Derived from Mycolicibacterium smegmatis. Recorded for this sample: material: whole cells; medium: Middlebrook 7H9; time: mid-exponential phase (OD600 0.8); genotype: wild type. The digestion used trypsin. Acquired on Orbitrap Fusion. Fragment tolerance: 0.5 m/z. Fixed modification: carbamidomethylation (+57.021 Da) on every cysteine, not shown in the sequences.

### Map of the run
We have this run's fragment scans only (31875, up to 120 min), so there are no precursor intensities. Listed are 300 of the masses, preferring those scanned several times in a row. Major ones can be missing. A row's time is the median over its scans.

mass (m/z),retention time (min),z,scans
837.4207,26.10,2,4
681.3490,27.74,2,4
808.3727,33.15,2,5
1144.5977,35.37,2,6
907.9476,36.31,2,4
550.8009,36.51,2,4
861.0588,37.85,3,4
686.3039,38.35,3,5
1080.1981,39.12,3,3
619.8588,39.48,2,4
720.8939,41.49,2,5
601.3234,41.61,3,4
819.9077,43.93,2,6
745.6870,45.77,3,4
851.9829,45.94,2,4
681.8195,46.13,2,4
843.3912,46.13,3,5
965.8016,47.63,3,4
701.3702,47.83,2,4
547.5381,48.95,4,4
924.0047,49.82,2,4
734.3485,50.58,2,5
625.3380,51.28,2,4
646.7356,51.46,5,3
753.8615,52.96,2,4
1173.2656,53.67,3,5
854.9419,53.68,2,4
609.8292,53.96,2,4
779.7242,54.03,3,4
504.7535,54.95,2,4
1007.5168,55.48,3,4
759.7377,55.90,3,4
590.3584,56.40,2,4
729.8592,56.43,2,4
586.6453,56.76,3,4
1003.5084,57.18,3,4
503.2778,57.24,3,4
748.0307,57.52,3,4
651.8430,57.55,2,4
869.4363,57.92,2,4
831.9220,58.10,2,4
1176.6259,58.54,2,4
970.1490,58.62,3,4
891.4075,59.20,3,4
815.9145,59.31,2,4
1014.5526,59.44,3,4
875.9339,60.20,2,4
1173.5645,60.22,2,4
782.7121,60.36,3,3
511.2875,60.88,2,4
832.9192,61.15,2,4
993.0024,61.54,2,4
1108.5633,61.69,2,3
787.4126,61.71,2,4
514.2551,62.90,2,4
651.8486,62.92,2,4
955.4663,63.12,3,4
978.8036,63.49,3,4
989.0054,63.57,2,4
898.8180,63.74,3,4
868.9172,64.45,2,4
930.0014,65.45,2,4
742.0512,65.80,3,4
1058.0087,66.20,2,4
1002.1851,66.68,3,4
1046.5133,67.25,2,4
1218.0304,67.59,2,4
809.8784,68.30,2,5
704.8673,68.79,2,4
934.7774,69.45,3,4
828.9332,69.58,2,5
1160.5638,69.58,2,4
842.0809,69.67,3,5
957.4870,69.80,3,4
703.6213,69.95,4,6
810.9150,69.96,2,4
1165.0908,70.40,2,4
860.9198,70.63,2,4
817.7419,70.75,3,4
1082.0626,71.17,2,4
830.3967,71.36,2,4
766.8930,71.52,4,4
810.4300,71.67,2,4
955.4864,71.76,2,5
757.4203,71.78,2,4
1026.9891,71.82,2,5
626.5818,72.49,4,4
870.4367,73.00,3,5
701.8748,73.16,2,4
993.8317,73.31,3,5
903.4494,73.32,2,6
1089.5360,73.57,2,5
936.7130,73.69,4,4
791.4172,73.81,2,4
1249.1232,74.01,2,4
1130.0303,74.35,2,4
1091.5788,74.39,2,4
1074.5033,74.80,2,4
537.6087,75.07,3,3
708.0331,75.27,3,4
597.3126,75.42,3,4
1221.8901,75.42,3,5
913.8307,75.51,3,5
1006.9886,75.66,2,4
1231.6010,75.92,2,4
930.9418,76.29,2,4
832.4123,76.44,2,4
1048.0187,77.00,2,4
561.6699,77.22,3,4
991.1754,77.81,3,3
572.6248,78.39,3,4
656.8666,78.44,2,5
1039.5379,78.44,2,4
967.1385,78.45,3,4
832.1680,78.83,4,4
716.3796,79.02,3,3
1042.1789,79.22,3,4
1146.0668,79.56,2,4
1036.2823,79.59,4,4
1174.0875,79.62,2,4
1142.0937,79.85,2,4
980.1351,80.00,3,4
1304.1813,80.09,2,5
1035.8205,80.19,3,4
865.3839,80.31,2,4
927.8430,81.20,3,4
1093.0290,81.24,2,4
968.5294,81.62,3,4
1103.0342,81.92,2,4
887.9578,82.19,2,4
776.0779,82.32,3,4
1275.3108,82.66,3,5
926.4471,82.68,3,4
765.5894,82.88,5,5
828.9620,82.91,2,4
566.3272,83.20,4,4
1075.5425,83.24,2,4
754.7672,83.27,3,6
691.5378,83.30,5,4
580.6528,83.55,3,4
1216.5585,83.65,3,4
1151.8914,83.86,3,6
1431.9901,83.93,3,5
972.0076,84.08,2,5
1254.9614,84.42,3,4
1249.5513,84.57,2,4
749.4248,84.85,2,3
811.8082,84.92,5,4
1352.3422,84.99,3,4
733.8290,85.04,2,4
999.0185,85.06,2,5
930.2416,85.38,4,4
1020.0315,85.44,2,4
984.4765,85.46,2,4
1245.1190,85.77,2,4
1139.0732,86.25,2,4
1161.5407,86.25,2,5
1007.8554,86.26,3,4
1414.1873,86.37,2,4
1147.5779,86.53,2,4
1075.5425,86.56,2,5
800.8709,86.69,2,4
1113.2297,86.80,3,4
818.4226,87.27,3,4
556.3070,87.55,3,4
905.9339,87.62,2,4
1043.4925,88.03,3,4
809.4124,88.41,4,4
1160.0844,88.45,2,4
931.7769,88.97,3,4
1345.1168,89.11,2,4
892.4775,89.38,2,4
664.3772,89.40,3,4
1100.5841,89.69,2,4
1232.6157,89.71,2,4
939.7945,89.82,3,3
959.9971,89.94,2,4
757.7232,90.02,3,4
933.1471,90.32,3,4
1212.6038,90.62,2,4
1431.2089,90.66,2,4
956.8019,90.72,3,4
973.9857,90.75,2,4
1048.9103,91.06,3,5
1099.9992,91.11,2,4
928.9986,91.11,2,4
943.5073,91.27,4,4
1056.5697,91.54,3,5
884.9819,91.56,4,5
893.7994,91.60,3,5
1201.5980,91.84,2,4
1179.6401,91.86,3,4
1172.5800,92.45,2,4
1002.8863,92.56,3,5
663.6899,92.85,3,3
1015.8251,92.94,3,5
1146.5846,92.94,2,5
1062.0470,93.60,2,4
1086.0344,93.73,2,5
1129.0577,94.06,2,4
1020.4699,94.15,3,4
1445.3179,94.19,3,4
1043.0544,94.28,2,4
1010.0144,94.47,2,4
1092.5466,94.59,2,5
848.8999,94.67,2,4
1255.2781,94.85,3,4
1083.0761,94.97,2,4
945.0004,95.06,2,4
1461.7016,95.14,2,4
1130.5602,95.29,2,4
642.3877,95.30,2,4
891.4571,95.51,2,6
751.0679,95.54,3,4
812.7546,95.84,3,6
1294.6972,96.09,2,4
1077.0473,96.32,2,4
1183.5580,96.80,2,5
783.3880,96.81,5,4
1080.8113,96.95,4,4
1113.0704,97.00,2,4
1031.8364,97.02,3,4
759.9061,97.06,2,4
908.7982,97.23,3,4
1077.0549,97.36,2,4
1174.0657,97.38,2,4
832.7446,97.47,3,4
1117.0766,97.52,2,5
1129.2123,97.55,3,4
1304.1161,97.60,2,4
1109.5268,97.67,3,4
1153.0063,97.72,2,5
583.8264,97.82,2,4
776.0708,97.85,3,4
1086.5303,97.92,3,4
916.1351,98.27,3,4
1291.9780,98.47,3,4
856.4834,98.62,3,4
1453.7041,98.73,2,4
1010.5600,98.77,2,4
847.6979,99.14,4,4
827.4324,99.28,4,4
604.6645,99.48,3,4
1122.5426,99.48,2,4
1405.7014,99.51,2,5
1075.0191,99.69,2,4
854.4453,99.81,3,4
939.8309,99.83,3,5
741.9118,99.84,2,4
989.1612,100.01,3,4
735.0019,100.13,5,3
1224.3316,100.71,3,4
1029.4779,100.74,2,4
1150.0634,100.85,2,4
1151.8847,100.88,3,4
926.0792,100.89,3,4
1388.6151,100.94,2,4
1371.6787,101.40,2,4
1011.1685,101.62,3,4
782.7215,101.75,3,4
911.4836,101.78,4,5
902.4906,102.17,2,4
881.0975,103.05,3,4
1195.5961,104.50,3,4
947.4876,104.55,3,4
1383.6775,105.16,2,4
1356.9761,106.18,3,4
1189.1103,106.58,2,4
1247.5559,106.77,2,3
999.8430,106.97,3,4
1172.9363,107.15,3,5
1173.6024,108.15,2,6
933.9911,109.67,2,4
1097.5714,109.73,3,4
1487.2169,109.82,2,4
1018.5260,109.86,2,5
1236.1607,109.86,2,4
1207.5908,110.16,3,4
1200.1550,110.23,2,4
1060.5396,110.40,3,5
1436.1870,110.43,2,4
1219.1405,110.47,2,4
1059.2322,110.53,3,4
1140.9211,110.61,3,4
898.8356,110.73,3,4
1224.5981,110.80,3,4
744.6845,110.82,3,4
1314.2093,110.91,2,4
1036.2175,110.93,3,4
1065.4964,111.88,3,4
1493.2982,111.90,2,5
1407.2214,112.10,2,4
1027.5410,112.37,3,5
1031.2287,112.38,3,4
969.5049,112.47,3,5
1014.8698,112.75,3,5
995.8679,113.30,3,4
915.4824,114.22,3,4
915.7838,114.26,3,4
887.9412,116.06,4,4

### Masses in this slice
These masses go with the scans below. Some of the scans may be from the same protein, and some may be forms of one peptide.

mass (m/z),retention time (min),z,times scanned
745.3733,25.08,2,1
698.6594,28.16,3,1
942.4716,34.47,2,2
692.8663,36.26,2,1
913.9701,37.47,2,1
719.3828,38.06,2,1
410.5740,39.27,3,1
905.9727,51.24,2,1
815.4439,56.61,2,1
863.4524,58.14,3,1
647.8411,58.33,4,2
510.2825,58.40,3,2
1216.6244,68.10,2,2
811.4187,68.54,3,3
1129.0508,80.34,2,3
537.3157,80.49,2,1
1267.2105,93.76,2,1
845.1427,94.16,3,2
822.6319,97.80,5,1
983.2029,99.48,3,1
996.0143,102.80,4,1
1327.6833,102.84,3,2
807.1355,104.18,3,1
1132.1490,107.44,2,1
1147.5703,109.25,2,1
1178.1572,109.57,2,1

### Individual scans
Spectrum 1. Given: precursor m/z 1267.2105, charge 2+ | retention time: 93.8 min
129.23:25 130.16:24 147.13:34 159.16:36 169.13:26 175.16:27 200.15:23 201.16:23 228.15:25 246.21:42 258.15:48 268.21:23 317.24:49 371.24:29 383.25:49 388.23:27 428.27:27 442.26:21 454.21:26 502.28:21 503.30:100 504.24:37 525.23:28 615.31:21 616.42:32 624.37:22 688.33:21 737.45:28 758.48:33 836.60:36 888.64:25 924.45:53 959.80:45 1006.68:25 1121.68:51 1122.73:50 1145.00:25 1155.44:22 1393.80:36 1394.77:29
Proposed sequence: SIARPVIVGIDGSQPAVDAAIWAVK [almost certain, 99%]
Protein: Universal stress protein family protein (MSMEG_5245, A0R2V3)
Fragment matches: 147.13: y1, 246.21: y2, 317.24: y3, 503.30: y4, 616.42: y5, 758.48: y7, 201.16: b2, 428.27: b4, 525.23: b5, 624.37: b6, 737.45: b7, 836.60: b8, 1006.68: b10, 1121.68: b11, 1393.80: b14, 888.64: b18(2+), 959.80: b20(2+), 228.15: y2-H2O, 159.16: Imm-W, 504.24: y4 iso1

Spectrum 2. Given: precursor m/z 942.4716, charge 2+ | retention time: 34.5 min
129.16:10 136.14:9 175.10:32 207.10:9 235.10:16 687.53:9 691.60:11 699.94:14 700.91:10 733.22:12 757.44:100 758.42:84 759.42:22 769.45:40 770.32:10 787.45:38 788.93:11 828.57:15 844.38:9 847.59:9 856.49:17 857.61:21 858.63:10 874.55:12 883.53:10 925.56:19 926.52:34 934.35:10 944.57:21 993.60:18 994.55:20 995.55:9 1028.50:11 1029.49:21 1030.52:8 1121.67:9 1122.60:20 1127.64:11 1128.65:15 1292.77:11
Proposed sequence: YAADATGLQHVPGQSVNR [highly likely, 90%]
Protein: acetyl-CoA C-acyltransferase (MSMEG_2224, A0QUI8)
Fragment matches: 175.10: y1, 757.44: y7, 856.49: y8, 993.60: y9, 1121.67: y10, 235.10: b2, 1028.50: b10, 1127.64: b11, 207.10: a2

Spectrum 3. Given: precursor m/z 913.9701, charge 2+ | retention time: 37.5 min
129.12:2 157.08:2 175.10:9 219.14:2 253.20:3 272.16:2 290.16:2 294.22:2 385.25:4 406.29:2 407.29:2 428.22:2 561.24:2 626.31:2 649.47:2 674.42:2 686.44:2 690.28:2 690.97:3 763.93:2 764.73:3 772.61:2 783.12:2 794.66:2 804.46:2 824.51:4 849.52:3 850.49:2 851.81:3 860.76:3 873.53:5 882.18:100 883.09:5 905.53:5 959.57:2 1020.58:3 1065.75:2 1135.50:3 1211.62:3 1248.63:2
Proposed sequence: LRDAPLSVM[Oxidation]TTWQHR [highly likely, 90%]
Protein: Universal stress protein family protein (MSMEG_5245, A0R2V3)
Fragment matches: 175.10: y1, 626.31: y4, 385.25: b3, 294.22: y2-H2O, 253.20: b2-NH3, 824.51: a8

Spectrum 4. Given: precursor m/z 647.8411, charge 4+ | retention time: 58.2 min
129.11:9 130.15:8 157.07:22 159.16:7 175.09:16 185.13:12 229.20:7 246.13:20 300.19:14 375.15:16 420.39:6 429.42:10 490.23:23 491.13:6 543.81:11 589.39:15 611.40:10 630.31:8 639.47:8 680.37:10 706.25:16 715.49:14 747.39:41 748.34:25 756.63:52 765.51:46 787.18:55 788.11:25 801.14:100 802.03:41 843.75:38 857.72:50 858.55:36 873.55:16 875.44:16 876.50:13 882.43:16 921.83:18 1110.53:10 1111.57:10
Proposed sequence: RILVEFDGRPSASTALQTGVDEAR [almost certain, 99%]
Protein: Universal stress protein family protein (MSMEG_5245, A0R2V3)
Fragment matches: 175.09: y1, 246.13: y2, 375.15: y3, 490.23: y4, 589.39: y5, 747.39: y7, 875.44: y8, 611.40: b5, 873.55: b7, 543.81: b9(2+), 765.51: b14(2+), 801.14: b15(2+), 857.72: b16(2+), 921.83: b17(2+), 157.07: y1-H2O, 229.20: y2-NH3, 756.63: b14-H2O(2+), 129.11: a1, 491.13: y4 iso1, 748.34: y7 iso1

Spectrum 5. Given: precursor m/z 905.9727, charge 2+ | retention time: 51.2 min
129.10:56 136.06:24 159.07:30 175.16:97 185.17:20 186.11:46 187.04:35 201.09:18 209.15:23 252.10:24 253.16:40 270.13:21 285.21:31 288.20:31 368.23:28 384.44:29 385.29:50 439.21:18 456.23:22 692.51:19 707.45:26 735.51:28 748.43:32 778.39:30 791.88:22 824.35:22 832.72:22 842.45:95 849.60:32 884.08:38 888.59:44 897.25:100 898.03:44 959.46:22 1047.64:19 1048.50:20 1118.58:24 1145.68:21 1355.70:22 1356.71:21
Proposed sequence: LRDAPLSVMTTWQHR [almost certain, 99%]
Protein: Universal stress protein family protein (MSMEG_5245, A0R2V3)
Fragment matches: 175.16: y1, 959.46: y7, 1145.68: y9, 1355.70: y11, 849.60: y14(2+), 270.13: b2, 385.29: b3, 456.23: b4, 252.10: b2-H2O, 253.16: b2-NH3, 368.23: b3-NH3, 439.21: b4-NH3, 735.51: b7-H2O, 897.25: precursor-H2O(2+), 159.07: Imm-W, 1356.71: y11 iso1

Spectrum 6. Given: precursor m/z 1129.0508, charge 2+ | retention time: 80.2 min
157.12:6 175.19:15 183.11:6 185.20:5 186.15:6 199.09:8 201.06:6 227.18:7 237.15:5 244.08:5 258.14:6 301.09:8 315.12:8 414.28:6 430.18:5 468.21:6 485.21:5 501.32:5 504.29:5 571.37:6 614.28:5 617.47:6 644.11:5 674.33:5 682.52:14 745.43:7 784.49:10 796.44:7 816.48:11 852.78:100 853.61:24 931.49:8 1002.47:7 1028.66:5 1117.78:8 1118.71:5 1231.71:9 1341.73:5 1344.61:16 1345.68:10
Proposed sequence: ALDGQEVTVLNDADAAGLAEER [almost certain, 99%]
Protein: Polyphosphate glucokinase (MSMEG_2760, A0QW03)
Fragment matches: 175.19: y1, 504.29: y4, 617.47: y5, 674.33: y6, 745.43: y7, 816.48: y8, 931.49: y9, 1002.47: y10, 1231.71: y12, 1344.61: y13, 185.20: b2, 485.21: b5, 614.28: b6, 468.21: b5-NH3, 796.44: b8-H2O, 1345.68: y13 iso1

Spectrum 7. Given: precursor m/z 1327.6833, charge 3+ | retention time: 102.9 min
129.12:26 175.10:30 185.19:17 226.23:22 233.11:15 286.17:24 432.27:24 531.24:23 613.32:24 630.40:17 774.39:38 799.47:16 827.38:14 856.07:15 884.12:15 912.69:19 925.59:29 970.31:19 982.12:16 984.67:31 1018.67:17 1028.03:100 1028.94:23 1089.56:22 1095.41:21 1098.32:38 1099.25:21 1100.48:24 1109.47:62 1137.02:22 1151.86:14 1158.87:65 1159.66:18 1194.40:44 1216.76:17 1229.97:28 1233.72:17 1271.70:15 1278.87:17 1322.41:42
Proposed sequence: RYPELDLELITDHGNTADYVAANPQTVQLIVVGAER [highly likely, 90%]
Protein: Universal stress protein family protein (MSMEG_5245, A0R2V3)
Fragment matches: 175.10: y1, 432.27: y4, 531.24: y5, 630.40: y6, 984.67: y9, 774.39: b6, 827.38: b14(2+), 884.12: b15(2+), 970.31: b17(2+), 1109.47: b19(2+), 1158.87: b20(2+), 1194.40: b21(2+), 1229.97: b22(2+), 286.17: y2-H2O, 613.32: y6-NH3, 1018.67: b18-H2O(2+), 129.12: a1, 1100.48: b19-NH3(2+) or b19-H2O(2+)

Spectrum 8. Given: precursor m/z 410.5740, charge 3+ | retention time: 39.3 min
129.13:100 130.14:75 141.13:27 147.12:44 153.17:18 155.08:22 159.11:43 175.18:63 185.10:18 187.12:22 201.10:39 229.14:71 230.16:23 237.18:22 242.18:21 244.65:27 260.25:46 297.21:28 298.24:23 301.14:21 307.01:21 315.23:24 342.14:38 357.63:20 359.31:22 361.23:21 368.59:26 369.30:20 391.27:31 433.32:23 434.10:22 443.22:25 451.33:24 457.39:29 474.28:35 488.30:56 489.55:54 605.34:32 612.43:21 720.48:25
Proposed sequence: KADKWIPMLK [almost certain, 99%]
Protein: Polyphosphate glucokinase (MSMEG_2760, A0QW03)
Fragment matches: 147.12: y1, 260.25: y2, 391.27: y3, 488.30: y4, 244.65: y4(2+), 301.14: y5(2+), 443.22: b4, 129.13: y1-H2O, 242.18: y2-H2O, 297.21: b3-H2O, 315.23: b3 or b5(2+), 159.11: Imm-W

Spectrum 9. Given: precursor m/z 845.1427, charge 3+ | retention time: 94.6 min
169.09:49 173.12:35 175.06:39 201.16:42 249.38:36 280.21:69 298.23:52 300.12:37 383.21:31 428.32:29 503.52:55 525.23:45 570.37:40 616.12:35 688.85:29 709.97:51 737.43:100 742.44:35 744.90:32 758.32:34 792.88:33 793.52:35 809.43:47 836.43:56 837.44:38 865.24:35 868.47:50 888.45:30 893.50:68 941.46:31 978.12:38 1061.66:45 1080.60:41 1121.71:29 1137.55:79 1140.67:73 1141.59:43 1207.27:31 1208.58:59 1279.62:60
Same neutral mass as scan 1, in a different charge state. The peaks in common include that scan's b4, b5, b7, b8, b11, b18(2+), y5 and y7.
Proposed sequence: SIARPVIVGIDGSQPAVDAAIWAVK [highly likely, 90%]
Protein: Universal stress protein family protein (MSMEG_5245, A0R2V3)
Fragment matches: 616.12: y5, 758.32: y7, 1140.67: y11, 201.16: b2, 428.32: b4, 525.23: b5, 737.43: b7, 836.43: b8, 893.50: b9, 1121.71: b11, 888.45: b18(2+), 173.12: a2, 688.85: b14-NH3(2+) or b14-H2O(2+), 837.44: b8 iso1, 1141.59: y11 iso1

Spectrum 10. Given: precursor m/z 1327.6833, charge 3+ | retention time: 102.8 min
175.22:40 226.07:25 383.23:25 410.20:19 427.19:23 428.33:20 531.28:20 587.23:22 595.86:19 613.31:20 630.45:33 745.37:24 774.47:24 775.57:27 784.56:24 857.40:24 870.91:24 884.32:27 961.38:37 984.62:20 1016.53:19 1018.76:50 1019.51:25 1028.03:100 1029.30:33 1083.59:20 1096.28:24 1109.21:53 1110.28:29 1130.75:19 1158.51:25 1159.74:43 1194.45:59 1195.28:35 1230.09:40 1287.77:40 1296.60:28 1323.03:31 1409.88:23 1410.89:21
Same precursor as scan 7 and at about the same time. The peaks in common include that scan's b19(2+), b20(2+), b21(2+), b22(2+), y1, y5, y6 and y9.
Proposed sequence: RYPELDLELITDHGNTADYVAANPQTVQLIVVGAER [highly likely, 90%]
Protein: Universal stress protein family protein (MSMEG_5245, A0R2V3)
Fragment matches: 175.22: y1, 531.28: y5, 630.45: y6, 984.62: y9, 1083.59: y10, 1409.88: y13, 774.47: b6, 1016.53: b8, 884.32: b15(2+), 1109.21: b19(2+), 1158.51: b20(2+), 1194.45: b21(2+), 1230.09: b22(2+), 613.31: y6-NH3, 1018.76: b18-H2O(2+), 1410.89: y13 iso1

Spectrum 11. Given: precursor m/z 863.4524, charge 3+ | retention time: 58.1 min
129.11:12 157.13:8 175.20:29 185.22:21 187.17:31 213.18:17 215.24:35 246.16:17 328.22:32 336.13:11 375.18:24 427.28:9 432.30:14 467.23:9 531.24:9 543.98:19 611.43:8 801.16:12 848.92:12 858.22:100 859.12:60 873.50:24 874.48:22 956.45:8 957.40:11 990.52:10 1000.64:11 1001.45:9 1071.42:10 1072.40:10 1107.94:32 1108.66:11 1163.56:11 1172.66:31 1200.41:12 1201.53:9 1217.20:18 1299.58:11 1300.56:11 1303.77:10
Same neutral mass as scan 4, in a different charge state and at about the same time. Shared peaks include that scan's b5, b7, b9(2+), b15(2+), y1, y2 and y3.
Proposed sequence: RILVEFDGRPSASTALQTGVDEAR [highly likely, 90%]
Protein: Universal stress protein family protein (MSMEG_5245, A0R2V3)
Fragment matches: 175.20: y1, 246.16: y2, 375.18: y3, 611.43: b5, 873.50: b7, 543.98: b9(2+), 801.16: b15(2+), 1000.64: b19(2+), 1107.94: b21(2+), 157.13: y1-H2O, 129.11: a1, 1163.56: b22-NH3(2+) or b22-H2O(2+)

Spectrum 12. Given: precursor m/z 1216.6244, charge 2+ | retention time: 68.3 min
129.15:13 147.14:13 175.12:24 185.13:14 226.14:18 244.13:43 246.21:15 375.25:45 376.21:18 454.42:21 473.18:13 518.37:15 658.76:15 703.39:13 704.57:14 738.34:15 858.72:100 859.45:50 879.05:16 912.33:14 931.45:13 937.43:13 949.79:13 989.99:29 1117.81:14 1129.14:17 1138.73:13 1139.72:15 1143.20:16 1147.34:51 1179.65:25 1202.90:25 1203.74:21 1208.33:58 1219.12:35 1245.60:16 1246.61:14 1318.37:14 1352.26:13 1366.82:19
Relative to scan 4, this peptide measures about 156.10 Da lighter. The peaks in common include that scan's y1, y2 and y3.
Proposed sequence: ILVEFDGRPSASTALQTGVDEAR [highly likely, 90%]
Protein: Universal stress protein family protein (MSMEG_5245, A0R2V3)
Fragment matches: 175.12: y1, 246.21: y2, 375.25: y3, 703.39: y14(2+), 858.72: y17(2+), 473.18: y4-NH3

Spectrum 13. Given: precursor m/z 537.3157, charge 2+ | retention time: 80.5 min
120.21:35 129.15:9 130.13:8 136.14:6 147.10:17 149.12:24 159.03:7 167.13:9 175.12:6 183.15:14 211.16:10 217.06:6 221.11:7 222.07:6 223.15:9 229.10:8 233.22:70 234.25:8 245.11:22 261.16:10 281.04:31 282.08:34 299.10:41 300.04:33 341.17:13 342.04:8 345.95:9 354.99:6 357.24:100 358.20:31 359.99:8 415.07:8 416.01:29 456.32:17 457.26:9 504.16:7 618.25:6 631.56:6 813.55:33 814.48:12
Proposed sequence: FLDEIVPLK [almost certain, 99%]
Protein: acetyl-CoA C-acyltransferase (MSMEG_2224, A0QUI8)
Fragment matches: 147.10: y1, 357.24: y3, 456.32: y4, 813.55: y7, 261.16: b2, 618.25: b5, 129.15: y1-H2O, 233.22: a2, 358.20: y3 iso1

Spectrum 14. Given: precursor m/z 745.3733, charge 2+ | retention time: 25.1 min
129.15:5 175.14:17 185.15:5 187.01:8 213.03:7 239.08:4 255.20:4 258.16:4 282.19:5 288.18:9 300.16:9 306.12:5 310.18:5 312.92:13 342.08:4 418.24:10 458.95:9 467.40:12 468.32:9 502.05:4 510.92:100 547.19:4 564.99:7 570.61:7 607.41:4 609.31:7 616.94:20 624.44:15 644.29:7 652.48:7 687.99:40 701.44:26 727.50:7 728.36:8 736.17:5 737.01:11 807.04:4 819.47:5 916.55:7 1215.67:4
Proposed sequence: DAAPDSPPDRPVPR [almost certain, 99%]
Protein: Helicase XPB/Ssl2 N-terminal domain-containing protein (MSMEI_5554, I7GFN0)
Fragment matches: 175.14: y1, 624.44: y5, 467.40: y8(2+), 510.92: y9(2+), 616.94: y11(2+), 652.48: y12(2+), 687.99: y13(2+), 187.01: b2, 258.16: b3, 255.20: y2-NH3, 607.41: y5-NH3, 819.47: y7-NH3, 916.55: y8-NH3, 1215.67: y11-NH3

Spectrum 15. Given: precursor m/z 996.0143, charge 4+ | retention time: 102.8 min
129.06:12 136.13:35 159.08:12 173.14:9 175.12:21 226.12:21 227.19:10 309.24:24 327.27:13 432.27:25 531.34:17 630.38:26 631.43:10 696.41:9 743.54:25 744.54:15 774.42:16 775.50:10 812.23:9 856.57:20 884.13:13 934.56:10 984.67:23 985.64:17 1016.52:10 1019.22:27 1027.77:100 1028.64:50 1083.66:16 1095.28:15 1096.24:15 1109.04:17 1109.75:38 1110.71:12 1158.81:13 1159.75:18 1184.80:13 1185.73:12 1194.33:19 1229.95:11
Same neutral mass as scan 7, in a different charge state and at about the same time. Recurring here: that scan's b20(2+), b21(2+), b22(2+), y1, y4, y5, y6 and y9.
Proposed sequence: RYPELDLELITDHGNTADYVAANPQTVQLIVVGAER [almost certain, 99%]
Protein: Universal stress protein family protein (MSMEG_5245, A0R2V3)
Fragment matches: 175.12: y1, 432.27: y4, 531.34: y5, 630.38: y6, 743.54: y7, 856.57: y8, 984.67: y9, 1083.66: y10, 1184.80: y11, 774.42: b6, 1016.52: b8, 884.13: b15(2+), 934.56: b16(2+), 1027.77: b18(2+), 1109.04: b19(2+), 1158.81: b20(2+), 1194.33: b21(2+), 1229.95: b22(2+), 129.06: a1, 136.13: Imm-Y, 744.54: y7 iso1, 775.50: b6 iso1, 985.64: y9 iso1, 1185.73: y11 iso1

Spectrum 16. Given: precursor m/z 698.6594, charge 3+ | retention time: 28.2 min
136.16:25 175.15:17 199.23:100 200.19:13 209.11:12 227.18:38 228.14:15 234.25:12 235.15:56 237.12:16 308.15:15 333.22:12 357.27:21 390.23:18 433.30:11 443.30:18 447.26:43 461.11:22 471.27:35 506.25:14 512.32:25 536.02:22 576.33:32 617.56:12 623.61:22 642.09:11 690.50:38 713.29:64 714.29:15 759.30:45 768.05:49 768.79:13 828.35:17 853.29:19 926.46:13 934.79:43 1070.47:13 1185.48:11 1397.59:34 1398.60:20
Proposed sequence: LIYAVHPDDNGADHENSAR [almost certain, 99%]
Protein: Universal stress protein family protein (MSMEG_5245, A0R2V3)
Fragment matches: 175.15: y1, 333.22: y3, 447.26: y4, 576.33: y5, 713.29: y6, 357.27: y6(2+), 828.35: y7, 1070.47: y10, 536.02: y10(2+), 1185.48: y11, 1397.59: y13, 768.05: y14(2+), 512.32: y14(3+), 853.29: y16(2+), 934.79: y17(2+), 623.61: y17(3+), 227.18: b2, 390.23: b3, 690.50: y13-H2O(2+), 209.11: b2-H2O, 443.30: b4-H2O, 199.23: a2, 433.30: a4, 136.16: Imm-Y, 714.29: y6 iso1, 1398.60: y13 iso1

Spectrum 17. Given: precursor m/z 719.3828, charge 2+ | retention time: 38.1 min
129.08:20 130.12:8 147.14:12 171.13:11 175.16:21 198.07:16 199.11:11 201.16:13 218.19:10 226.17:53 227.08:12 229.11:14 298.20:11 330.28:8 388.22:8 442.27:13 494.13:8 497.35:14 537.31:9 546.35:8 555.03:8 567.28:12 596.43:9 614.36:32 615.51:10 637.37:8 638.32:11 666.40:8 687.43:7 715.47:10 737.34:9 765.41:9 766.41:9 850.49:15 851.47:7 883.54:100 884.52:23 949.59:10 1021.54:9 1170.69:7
Proposed sequence: LDTPQPATPEAVAK [almost certain, 99%]
Protein: Polyphosphate glucokinase (MSMEG_2760, A0QW03)
Fragment matches: 147.14: y1, 218.19: y2, 388.22: y4, 614.36: y6, 715.47: y7, 883.54: y9, 442.27: y9(2+), 555.03: y11(2+), 229.11: b2, 330.28: b3, 129.08: y1-H2O, 497.35: y10-H2O(2+), 537.31: b5-H2O, 201.16: a2 or y2-NH3, 596.43: y6-H2O or y12-H2O(2+), 615.51: y6 iso1, 884.52: y9 iso1

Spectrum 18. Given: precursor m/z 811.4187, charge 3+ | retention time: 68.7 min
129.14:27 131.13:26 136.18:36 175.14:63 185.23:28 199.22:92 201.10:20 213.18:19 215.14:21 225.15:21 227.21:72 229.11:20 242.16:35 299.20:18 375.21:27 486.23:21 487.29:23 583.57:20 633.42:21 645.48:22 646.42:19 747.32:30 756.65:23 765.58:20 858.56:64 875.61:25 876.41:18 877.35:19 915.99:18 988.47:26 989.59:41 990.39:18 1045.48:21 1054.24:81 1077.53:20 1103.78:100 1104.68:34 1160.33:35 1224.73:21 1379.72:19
The same neutral mass as scan 12, in a different charge state and at about the same time. Shared peaks include that scan's y1, y3 and y17(2+).
Proposed sequence: ILVEFDGRPSASTALQTGVDEAR [almost certain, 99%]
Protein: Universal stress protein family protein (MSMEG_5245, A0R2V3)
Fragment matches: 175.14: y1, 375.21: y3, 747.32: y7, 875.61: y8, 988.47: y9, 858.56: y17(2+), 915.99: y18(2+), 989.59: y19(2+), 1054.24: y20(2+), 1103.78: y21(2+), 1160.33: y22(2+), 227.21: b2, 229.11: y2-NH3, 199.22: a2, 1045.48: y20-NH3(2+) or y20-H2O(2+), 876.41: y8 iso1

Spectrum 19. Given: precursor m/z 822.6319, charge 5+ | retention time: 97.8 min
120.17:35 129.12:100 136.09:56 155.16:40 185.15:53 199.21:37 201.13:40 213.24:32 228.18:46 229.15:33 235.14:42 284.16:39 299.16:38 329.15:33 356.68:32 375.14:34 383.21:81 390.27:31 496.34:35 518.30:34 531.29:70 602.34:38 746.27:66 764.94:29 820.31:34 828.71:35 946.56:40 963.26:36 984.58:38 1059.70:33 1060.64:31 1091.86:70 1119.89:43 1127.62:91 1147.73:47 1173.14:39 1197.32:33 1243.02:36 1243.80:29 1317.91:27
Compared with scan 15, this peptide measures about 128.10 Da heavier. Recurring here: scan 15's y5 and y9. Shifted by that mass, divided by the ion's charge: that scan's b18(2+) to 1091.86 (b19(2+) here), b19(2+) to 1173.14 (b20(2+) here).
Proposed sequence: KRYPELDLELITDHGNTADYVAANPQTVQLIVVGAER [about even, 60%]; else something else [about even, 40%]
Protein: Universal stress protein family protein (MSMEG_5245, A0R2V3), if the peptide is right
Fragment matches: 375.14: y3, 531.29: y5, 984.58: y9, 1091.86: b19(2+), 1173.14: b20(2+), 136.09: Imm-Y

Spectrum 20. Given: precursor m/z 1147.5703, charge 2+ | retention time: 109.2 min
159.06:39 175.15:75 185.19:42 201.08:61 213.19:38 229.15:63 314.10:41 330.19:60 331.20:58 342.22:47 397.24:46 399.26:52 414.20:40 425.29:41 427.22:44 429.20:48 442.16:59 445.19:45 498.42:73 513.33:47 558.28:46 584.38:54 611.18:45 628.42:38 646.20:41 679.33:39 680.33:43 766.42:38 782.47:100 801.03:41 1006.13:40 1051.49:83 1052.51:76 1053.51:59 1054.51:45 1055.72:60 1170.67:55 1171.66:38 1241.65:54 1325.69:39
Proposed sequence: DLAEELAQVATVESAGAAMVYR [highly likely, 90%]
Protein: Helicase XPB/Ssl2 N-terminal domain-containing protein (MSMEI_5554, I7GFN0)
Fragment matches: 175.15: y1, 1325.69: y13, 229.15: b2, 429.20: b4, 558.28: b5, 201.08: a2

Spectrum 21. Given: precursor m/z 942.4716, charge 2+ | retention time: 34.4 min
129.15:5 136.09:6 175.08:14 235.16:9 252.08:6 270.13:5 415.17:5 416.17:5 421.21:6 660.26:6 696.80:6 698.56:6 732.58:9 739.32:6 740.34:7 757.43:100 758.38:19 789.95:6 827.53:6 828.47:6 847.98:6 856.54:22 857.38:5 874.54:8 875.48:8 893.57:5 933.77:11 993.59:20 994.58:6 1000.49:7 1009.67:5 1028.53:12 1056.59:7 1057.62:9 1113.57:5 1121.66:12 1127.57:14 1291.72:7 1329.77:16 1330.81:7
Same precursor as scan 2 and at about the same time. The peaks in common include that scan's b2, b10, b11, y1, y7, y8, y9 and y10.
Proposed sequence: YAADATGLQHVPGQSVNR [almost certain, 99%]
Protein: acetyl-CoA C-acyltransferase (MSMEG_2224, A0QUI8)
Fragment matches: 175.08: y1, 660.26: y6, 757.43: y7, 856.54: y8, 993.59: y9, 1121.66: y10, 1291.72: y12, 732.58: y14(2+), 235.16: b2, 421.21: b4, 1028.53: b10, 1127.57: b11, 739.32: y7-H2O, 874.54: b9-NH3, 1000.49: a10, 933.77: precursor-H2O(2+), 758.38: y7 iso1, 857.38: y8 iso1, 994.58: y9 iso1

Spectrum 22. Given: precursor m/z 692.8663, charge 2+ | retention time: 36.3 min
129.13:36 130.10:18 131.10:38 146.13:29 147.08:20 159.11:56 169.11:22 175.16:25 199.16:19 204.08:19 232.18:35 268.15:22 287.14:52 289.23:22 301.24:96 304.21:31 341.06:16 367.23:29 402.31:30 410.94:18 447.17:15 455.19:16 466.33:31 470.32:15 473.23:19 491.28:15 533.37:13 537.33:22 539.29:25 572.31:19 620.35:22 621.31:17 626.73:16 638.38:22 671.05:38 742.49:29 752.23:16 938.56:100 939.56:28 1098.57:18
Proposed sequence: SAQCPVAVVATPGK [almost certain, 99%]
Protein: Universal stress protein family protein (MSMEG_5245, A0R2V3)
Fragment matches: 147.08: y1, 204.08: y2, 301.24: y3, 402.31: y4, 473.23: y5, 572.31: y6, 742.49: y8, 938.56: y10, 1098.57: y11, 159.11: b2, 287.14: b3, 447.17: b4, 129.13: y1-H2O, 455.19: y5-H2O, 131.10: a2, 939.56: y10 iso1

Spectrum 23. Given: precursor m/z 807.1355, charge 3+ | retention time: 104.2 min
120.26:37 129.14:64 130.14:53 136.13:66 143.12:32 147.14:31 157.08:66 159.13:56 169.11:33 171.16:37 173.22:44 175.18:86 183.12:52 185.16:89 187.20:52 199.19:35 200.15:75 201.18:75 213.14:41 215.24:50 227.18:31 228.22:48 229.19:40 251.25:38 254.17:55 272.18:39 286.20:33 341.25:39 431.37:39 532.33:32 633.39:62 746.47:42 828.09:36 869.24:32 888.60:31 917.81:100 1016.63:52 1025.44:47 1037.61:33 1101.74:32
Proposed sequence: GTLVNTPPETLITTVLPEIVRR [highly likely, 90%]
Protein: acetyl-CoA C-acyltransferase (MSMEG_2224, A0QUI8)
Fragment matches: 175.18: y1, 869.24: y15(2+), 917.81: y16(2+), 1025.44: y18(2+), 159.13: b2, 272.18: b3, 157.08: y1-H2O

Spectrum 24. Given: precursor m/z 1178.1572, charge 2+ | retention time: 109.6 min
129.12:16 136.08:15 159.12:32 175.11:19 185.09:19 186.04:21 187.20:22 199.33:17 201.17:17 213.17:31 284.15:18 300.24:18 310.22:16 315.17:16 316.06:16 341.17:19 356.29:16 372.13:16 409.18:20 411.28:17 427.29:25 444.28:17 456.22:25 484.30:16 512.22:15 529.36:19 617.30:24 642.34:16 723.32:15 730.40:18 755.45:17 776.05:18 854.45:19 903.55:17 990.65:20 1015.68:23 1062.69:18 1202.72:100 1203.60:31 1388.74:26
Proposed sequence: VLITIENAIWPDLFIAGGGISR [highly likely, 90%]
Protein: Polyphosphate glucokinase (MSMEG_2760, A0QW03)
Fragment matches: 175.11: y1, 617.30: y7, 730.40: y8, 990.65: y10, 1202.72: y12, 1388.74: y13, 1015.68: y19(2+), 213.17: b2, 427.29: b4, 854.45: b8, 529.36: y6-NH3, 409.18: b4-H2O, 185.09: a2, 755.45: a7, 159.12: Imm-W, 1203.60: y12 iso1

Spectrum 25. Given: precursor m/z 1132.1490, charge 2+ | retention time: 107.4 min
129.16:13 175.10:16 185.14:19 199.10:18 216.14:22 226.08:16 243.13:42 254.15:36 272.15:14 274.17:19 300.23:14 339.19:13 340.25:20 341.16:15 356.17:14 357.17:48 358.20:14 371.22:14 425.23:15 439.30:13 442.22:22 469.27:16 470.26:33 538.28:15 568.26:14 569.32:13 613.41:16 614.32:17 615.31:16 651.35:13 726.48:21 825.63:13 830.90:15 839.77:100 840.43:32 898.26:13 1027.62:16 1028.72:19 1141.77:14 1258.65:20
Against scan 23, the neutral mass is about 156.10 Da lighter. The peaks in common include scan 23's b3 and y1. Shifted by that mass, divided by the ion's charge: scan 23's y16(2+) to 839.77 (y15(2+) here).
Proposed sequence: GTLVNTPPETLITTVLPEIVR [highly likely, 90%]
Protein: acetyl-CoA C-acyltransferase (MSMEG_2224, A0QUI8)
Fragment matches: 175.10: y1, 274.17: y2, 613.41: y5, 726.48: y6, 825.63: y7, 1027.62: y9, 839.77: y15(2+), 272.15: b3, 371.22: b4, 254.15: b3-H2O, 568.26: b6-H2O

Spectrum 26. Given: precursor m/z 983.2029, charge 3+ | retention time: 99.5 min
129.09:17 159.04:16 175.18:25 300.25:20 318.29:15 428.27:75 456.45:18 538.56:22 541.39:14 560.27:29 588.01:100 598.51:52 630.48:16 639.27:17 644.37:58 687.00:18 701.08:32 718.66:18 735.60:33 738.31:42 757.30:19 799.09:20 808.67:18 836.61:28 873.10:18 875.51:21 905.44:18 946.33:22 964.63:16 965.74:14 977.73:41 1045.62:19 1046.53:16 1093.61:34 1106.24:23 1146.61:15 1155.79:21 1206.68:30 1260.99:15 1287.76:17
Proposed sequence: RSAARPAVHAVVDALRDHPEIPALTER [less likely, 30%]; else something else [more likely than not, 70%]
Protein: LysR-family transcriptional regulator (MSMEI_6658, I7GGQ6), if the peptide is right
Fragment matches: 175.18: y1, 799.09: y7, 644.37: y17(3+), 639.27: b6, 946.33: b9, 701.08: b14(2+), 1206.68: b23-H2O(2+), 129.09: a1, 1146.61: y21-NH3(2+) or y21-H2O(2+)

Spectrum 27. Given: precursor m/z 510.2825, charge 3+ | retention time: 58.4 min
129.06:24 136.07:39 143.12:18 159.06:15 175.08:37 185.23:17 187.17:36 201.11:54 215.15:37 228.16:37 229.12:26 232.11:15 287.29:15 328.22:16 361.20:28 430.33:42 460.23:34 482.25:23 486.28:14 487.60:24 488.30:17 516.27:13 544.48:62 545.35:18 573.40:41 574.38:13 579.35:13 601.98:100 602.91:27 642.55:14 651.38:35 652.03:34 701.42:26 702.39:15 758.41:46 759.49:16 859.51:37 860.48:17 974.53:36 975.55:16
Proposed sequence: GGIVDLDTGKLVGER [almost certain, 99%]
Protein: Polyphosphate glucokinase (MSMEG_2760, A0QW03)
Fragment matches: 175.08: y1, 361.20: y3, 460.23: y4, 573.40: y5, 701.42: y6, 758.41: y7, 859.51: y8, 430.33: y8(2+), 974.53: y9, 487.60: y9(2+), 544.48: y10(2+), 601.98: y11(2+), 651.38: y12(2+), 228.16: b3, 642.55: y12-H2O(2+), 287.29: y5(2+) or y8(3+), 574.38: y5 iso1, 702.39: y6 iso1, 759.49: y7 iso1, 860.48: y8 iso1, 975.55: y9 iso1

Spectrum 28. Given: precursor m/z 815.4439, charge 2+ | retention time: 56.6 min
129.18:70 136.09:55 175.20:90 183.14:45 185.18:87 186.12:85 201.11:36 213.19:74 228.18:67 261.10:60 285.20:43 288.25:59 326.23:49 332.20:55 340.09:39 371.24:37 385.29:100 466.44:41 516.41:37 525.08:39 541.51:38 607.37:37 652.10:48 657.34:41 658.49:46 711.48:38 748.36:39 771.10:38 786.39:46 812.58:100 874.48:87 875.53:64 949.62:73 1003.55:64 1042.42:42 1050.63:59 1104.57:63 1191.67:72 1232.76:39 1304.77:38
Proposed sequence: VLLLSTGAESNEAAVR [highly likely, 90%]
Protein: Aminotransferase class-III (MSMEI_6659, I7FP70)
Fragment matches: 175.20: y1, 875.53: y8, 1003.55: y10, 1104.57: y11, 1191.67: y12, 1304.77: y13, 213.19: b2, 326.23: b3, 185.18: a2

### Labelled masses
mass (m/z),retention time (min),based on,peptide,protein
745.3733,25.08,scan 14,DAAPDSPPDRPVPR,Helicase XPB/Ssl2 N-terminal domain-containing protein (I7GFN0)
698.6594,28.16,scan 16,LIYAVHPDDNGADHENSAR,Universal stress protein family protein (A0R2V3)
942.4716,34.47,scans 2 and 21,YAADATGLQHVPGQSVNR,acetyl-CoA C-acyltransferase (A0QUI8)
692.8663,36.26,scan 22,SAQCPVAVVATPGK,Universal stress protein family protein (A0R2V3)
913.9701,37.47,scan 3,LRDAPLSVM[Oxidation]TTWQHR,Universal stress protein family protein (A0R2V3)
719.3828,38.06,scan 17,LDTPQPATPEAVAK,Polyphosphate glucokinase (A0QW03)
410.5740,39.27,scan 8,KADKWIPMLK,Polyphosphate glucokinase (A0QW03)
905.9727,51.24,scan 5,LRDAPLSVMTTWQHR,Universal stress protein family protein (A0R2V3)
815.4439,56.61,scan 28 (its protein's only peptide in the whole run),VLLLSTGAESNEAAVR,Aminotransferase class-III (I7FP70) (rests on one peptide)
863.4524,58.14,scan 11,RILVEFDGRPSASTALQTGVDEAR,Universal stress protein family protein (A0R2V3)
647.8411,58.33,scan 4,RILVEFDGRPSASTALQTGVDEAR,Universal stress protein family protein (A0R2V3)
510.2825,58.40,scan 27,GGIVDLDTGKLVGER,Polyphosphate glucokinase (A0QW03)
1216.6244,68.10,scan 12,ILVEFDGRPSASTALQTGVDEAR,Universal stress protein family protein (A0R2V3)
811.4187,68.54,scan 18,ILVEFDGRPSASTALQTGVDEAR,Universal stress protein family protein (A0R2V3)
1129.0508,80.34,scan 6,ALDGQEVTVLNDADAAGLAEER,Polyphosphate glucokinase (A0QW03)
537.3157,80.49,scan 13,FLDEIVPLK,acetyl-CoA C-acyltransferase (A0QUI8)
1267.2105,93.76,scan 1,SIARPVIVGIDGSQPAVDAAIWAVK,Universal stress protein family protein (A0R2V3)
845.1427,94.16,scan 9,SIARPVIVGIDGSQPAVDAAIWAVK,Universal stress protein family protein (A0R2V3)
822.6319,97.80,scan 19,KRYPELDLELITDHGNTADYVAANPQTVQLIVVGAER (uncertain),"Universal stress protein family protein (A0R2V3), if the peptide is right"
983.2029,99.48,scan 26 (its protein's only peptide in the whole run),RSAARPAVHAVVDALRDHPEIPALTER (only a guess),"LysR-family transcriptional regulator (I7GGQ6), if the peptide is right (rests on one peptide)"
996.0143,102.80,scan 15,RYPELDLELITDHGNTADYVAANPQTVQLIVVGAER,Universal stress protein family protein (A0R2V3)
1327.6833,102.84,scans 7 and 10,RYPELDLELITDHGNTADYVAANPQTVQLIVVGAER,Universal stress protein family protein (A0R2V3)
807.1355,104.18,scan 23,GTLVNTPPETLITTVLPEIVRR,acetyl-CoA C-acyltransferase (A0QUI8)
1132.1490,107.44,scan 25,GTLVNTPPETLITTVLPEIVR,acetyl-CoA C-acyltransferase (A0QUI8)
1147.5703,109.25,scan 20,DLAEELAQVATVESAGAAMVYR,Helicase XPB/Ssl2 N-terminal domain-containing protein (I7GFN0)
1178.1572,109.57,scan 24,VLITIENAIWPDLFIAGGGISR,Polyphosphate glucokinase (A0QW03)

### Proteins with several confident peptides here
- Scans 1, 3, 4, 5, 7, 9, 10, 11, 12, 15, 16, 18 and 22: 7 peptides of Universal stress protein family protein (MSMEG_5245, A0R2V3). These scans cover residues 2-26, 37-55, 128-141, 144-182 and 213-248 of its 280 residues. Scan 19 may belong here too.
- Scans 2, 13, 21, 23 and 25: 4 peptides of acetyl-CoA C-acyltransferase (MSMEG_2224, A0QUI8). These scans cover residues 23-44, 70-87 and 195-203 of its 394 residues.
- Scans 6, 8, 17, 24 and 27: 5 peptides of Polyphosphate glucokinase (MSMEG_2760, A0QW03). These scans cover residues 33-47, 50-63, 113-134 and 206-237 of its 272 residues.
- Scans 14 and 20: 2 peptides of Helicase XPB/Ssl2 N-terminal domain-containing protein (MSMEI_5554, I7GFN0). These scans cover residues 176-189 and 491-512 of its 751 residues.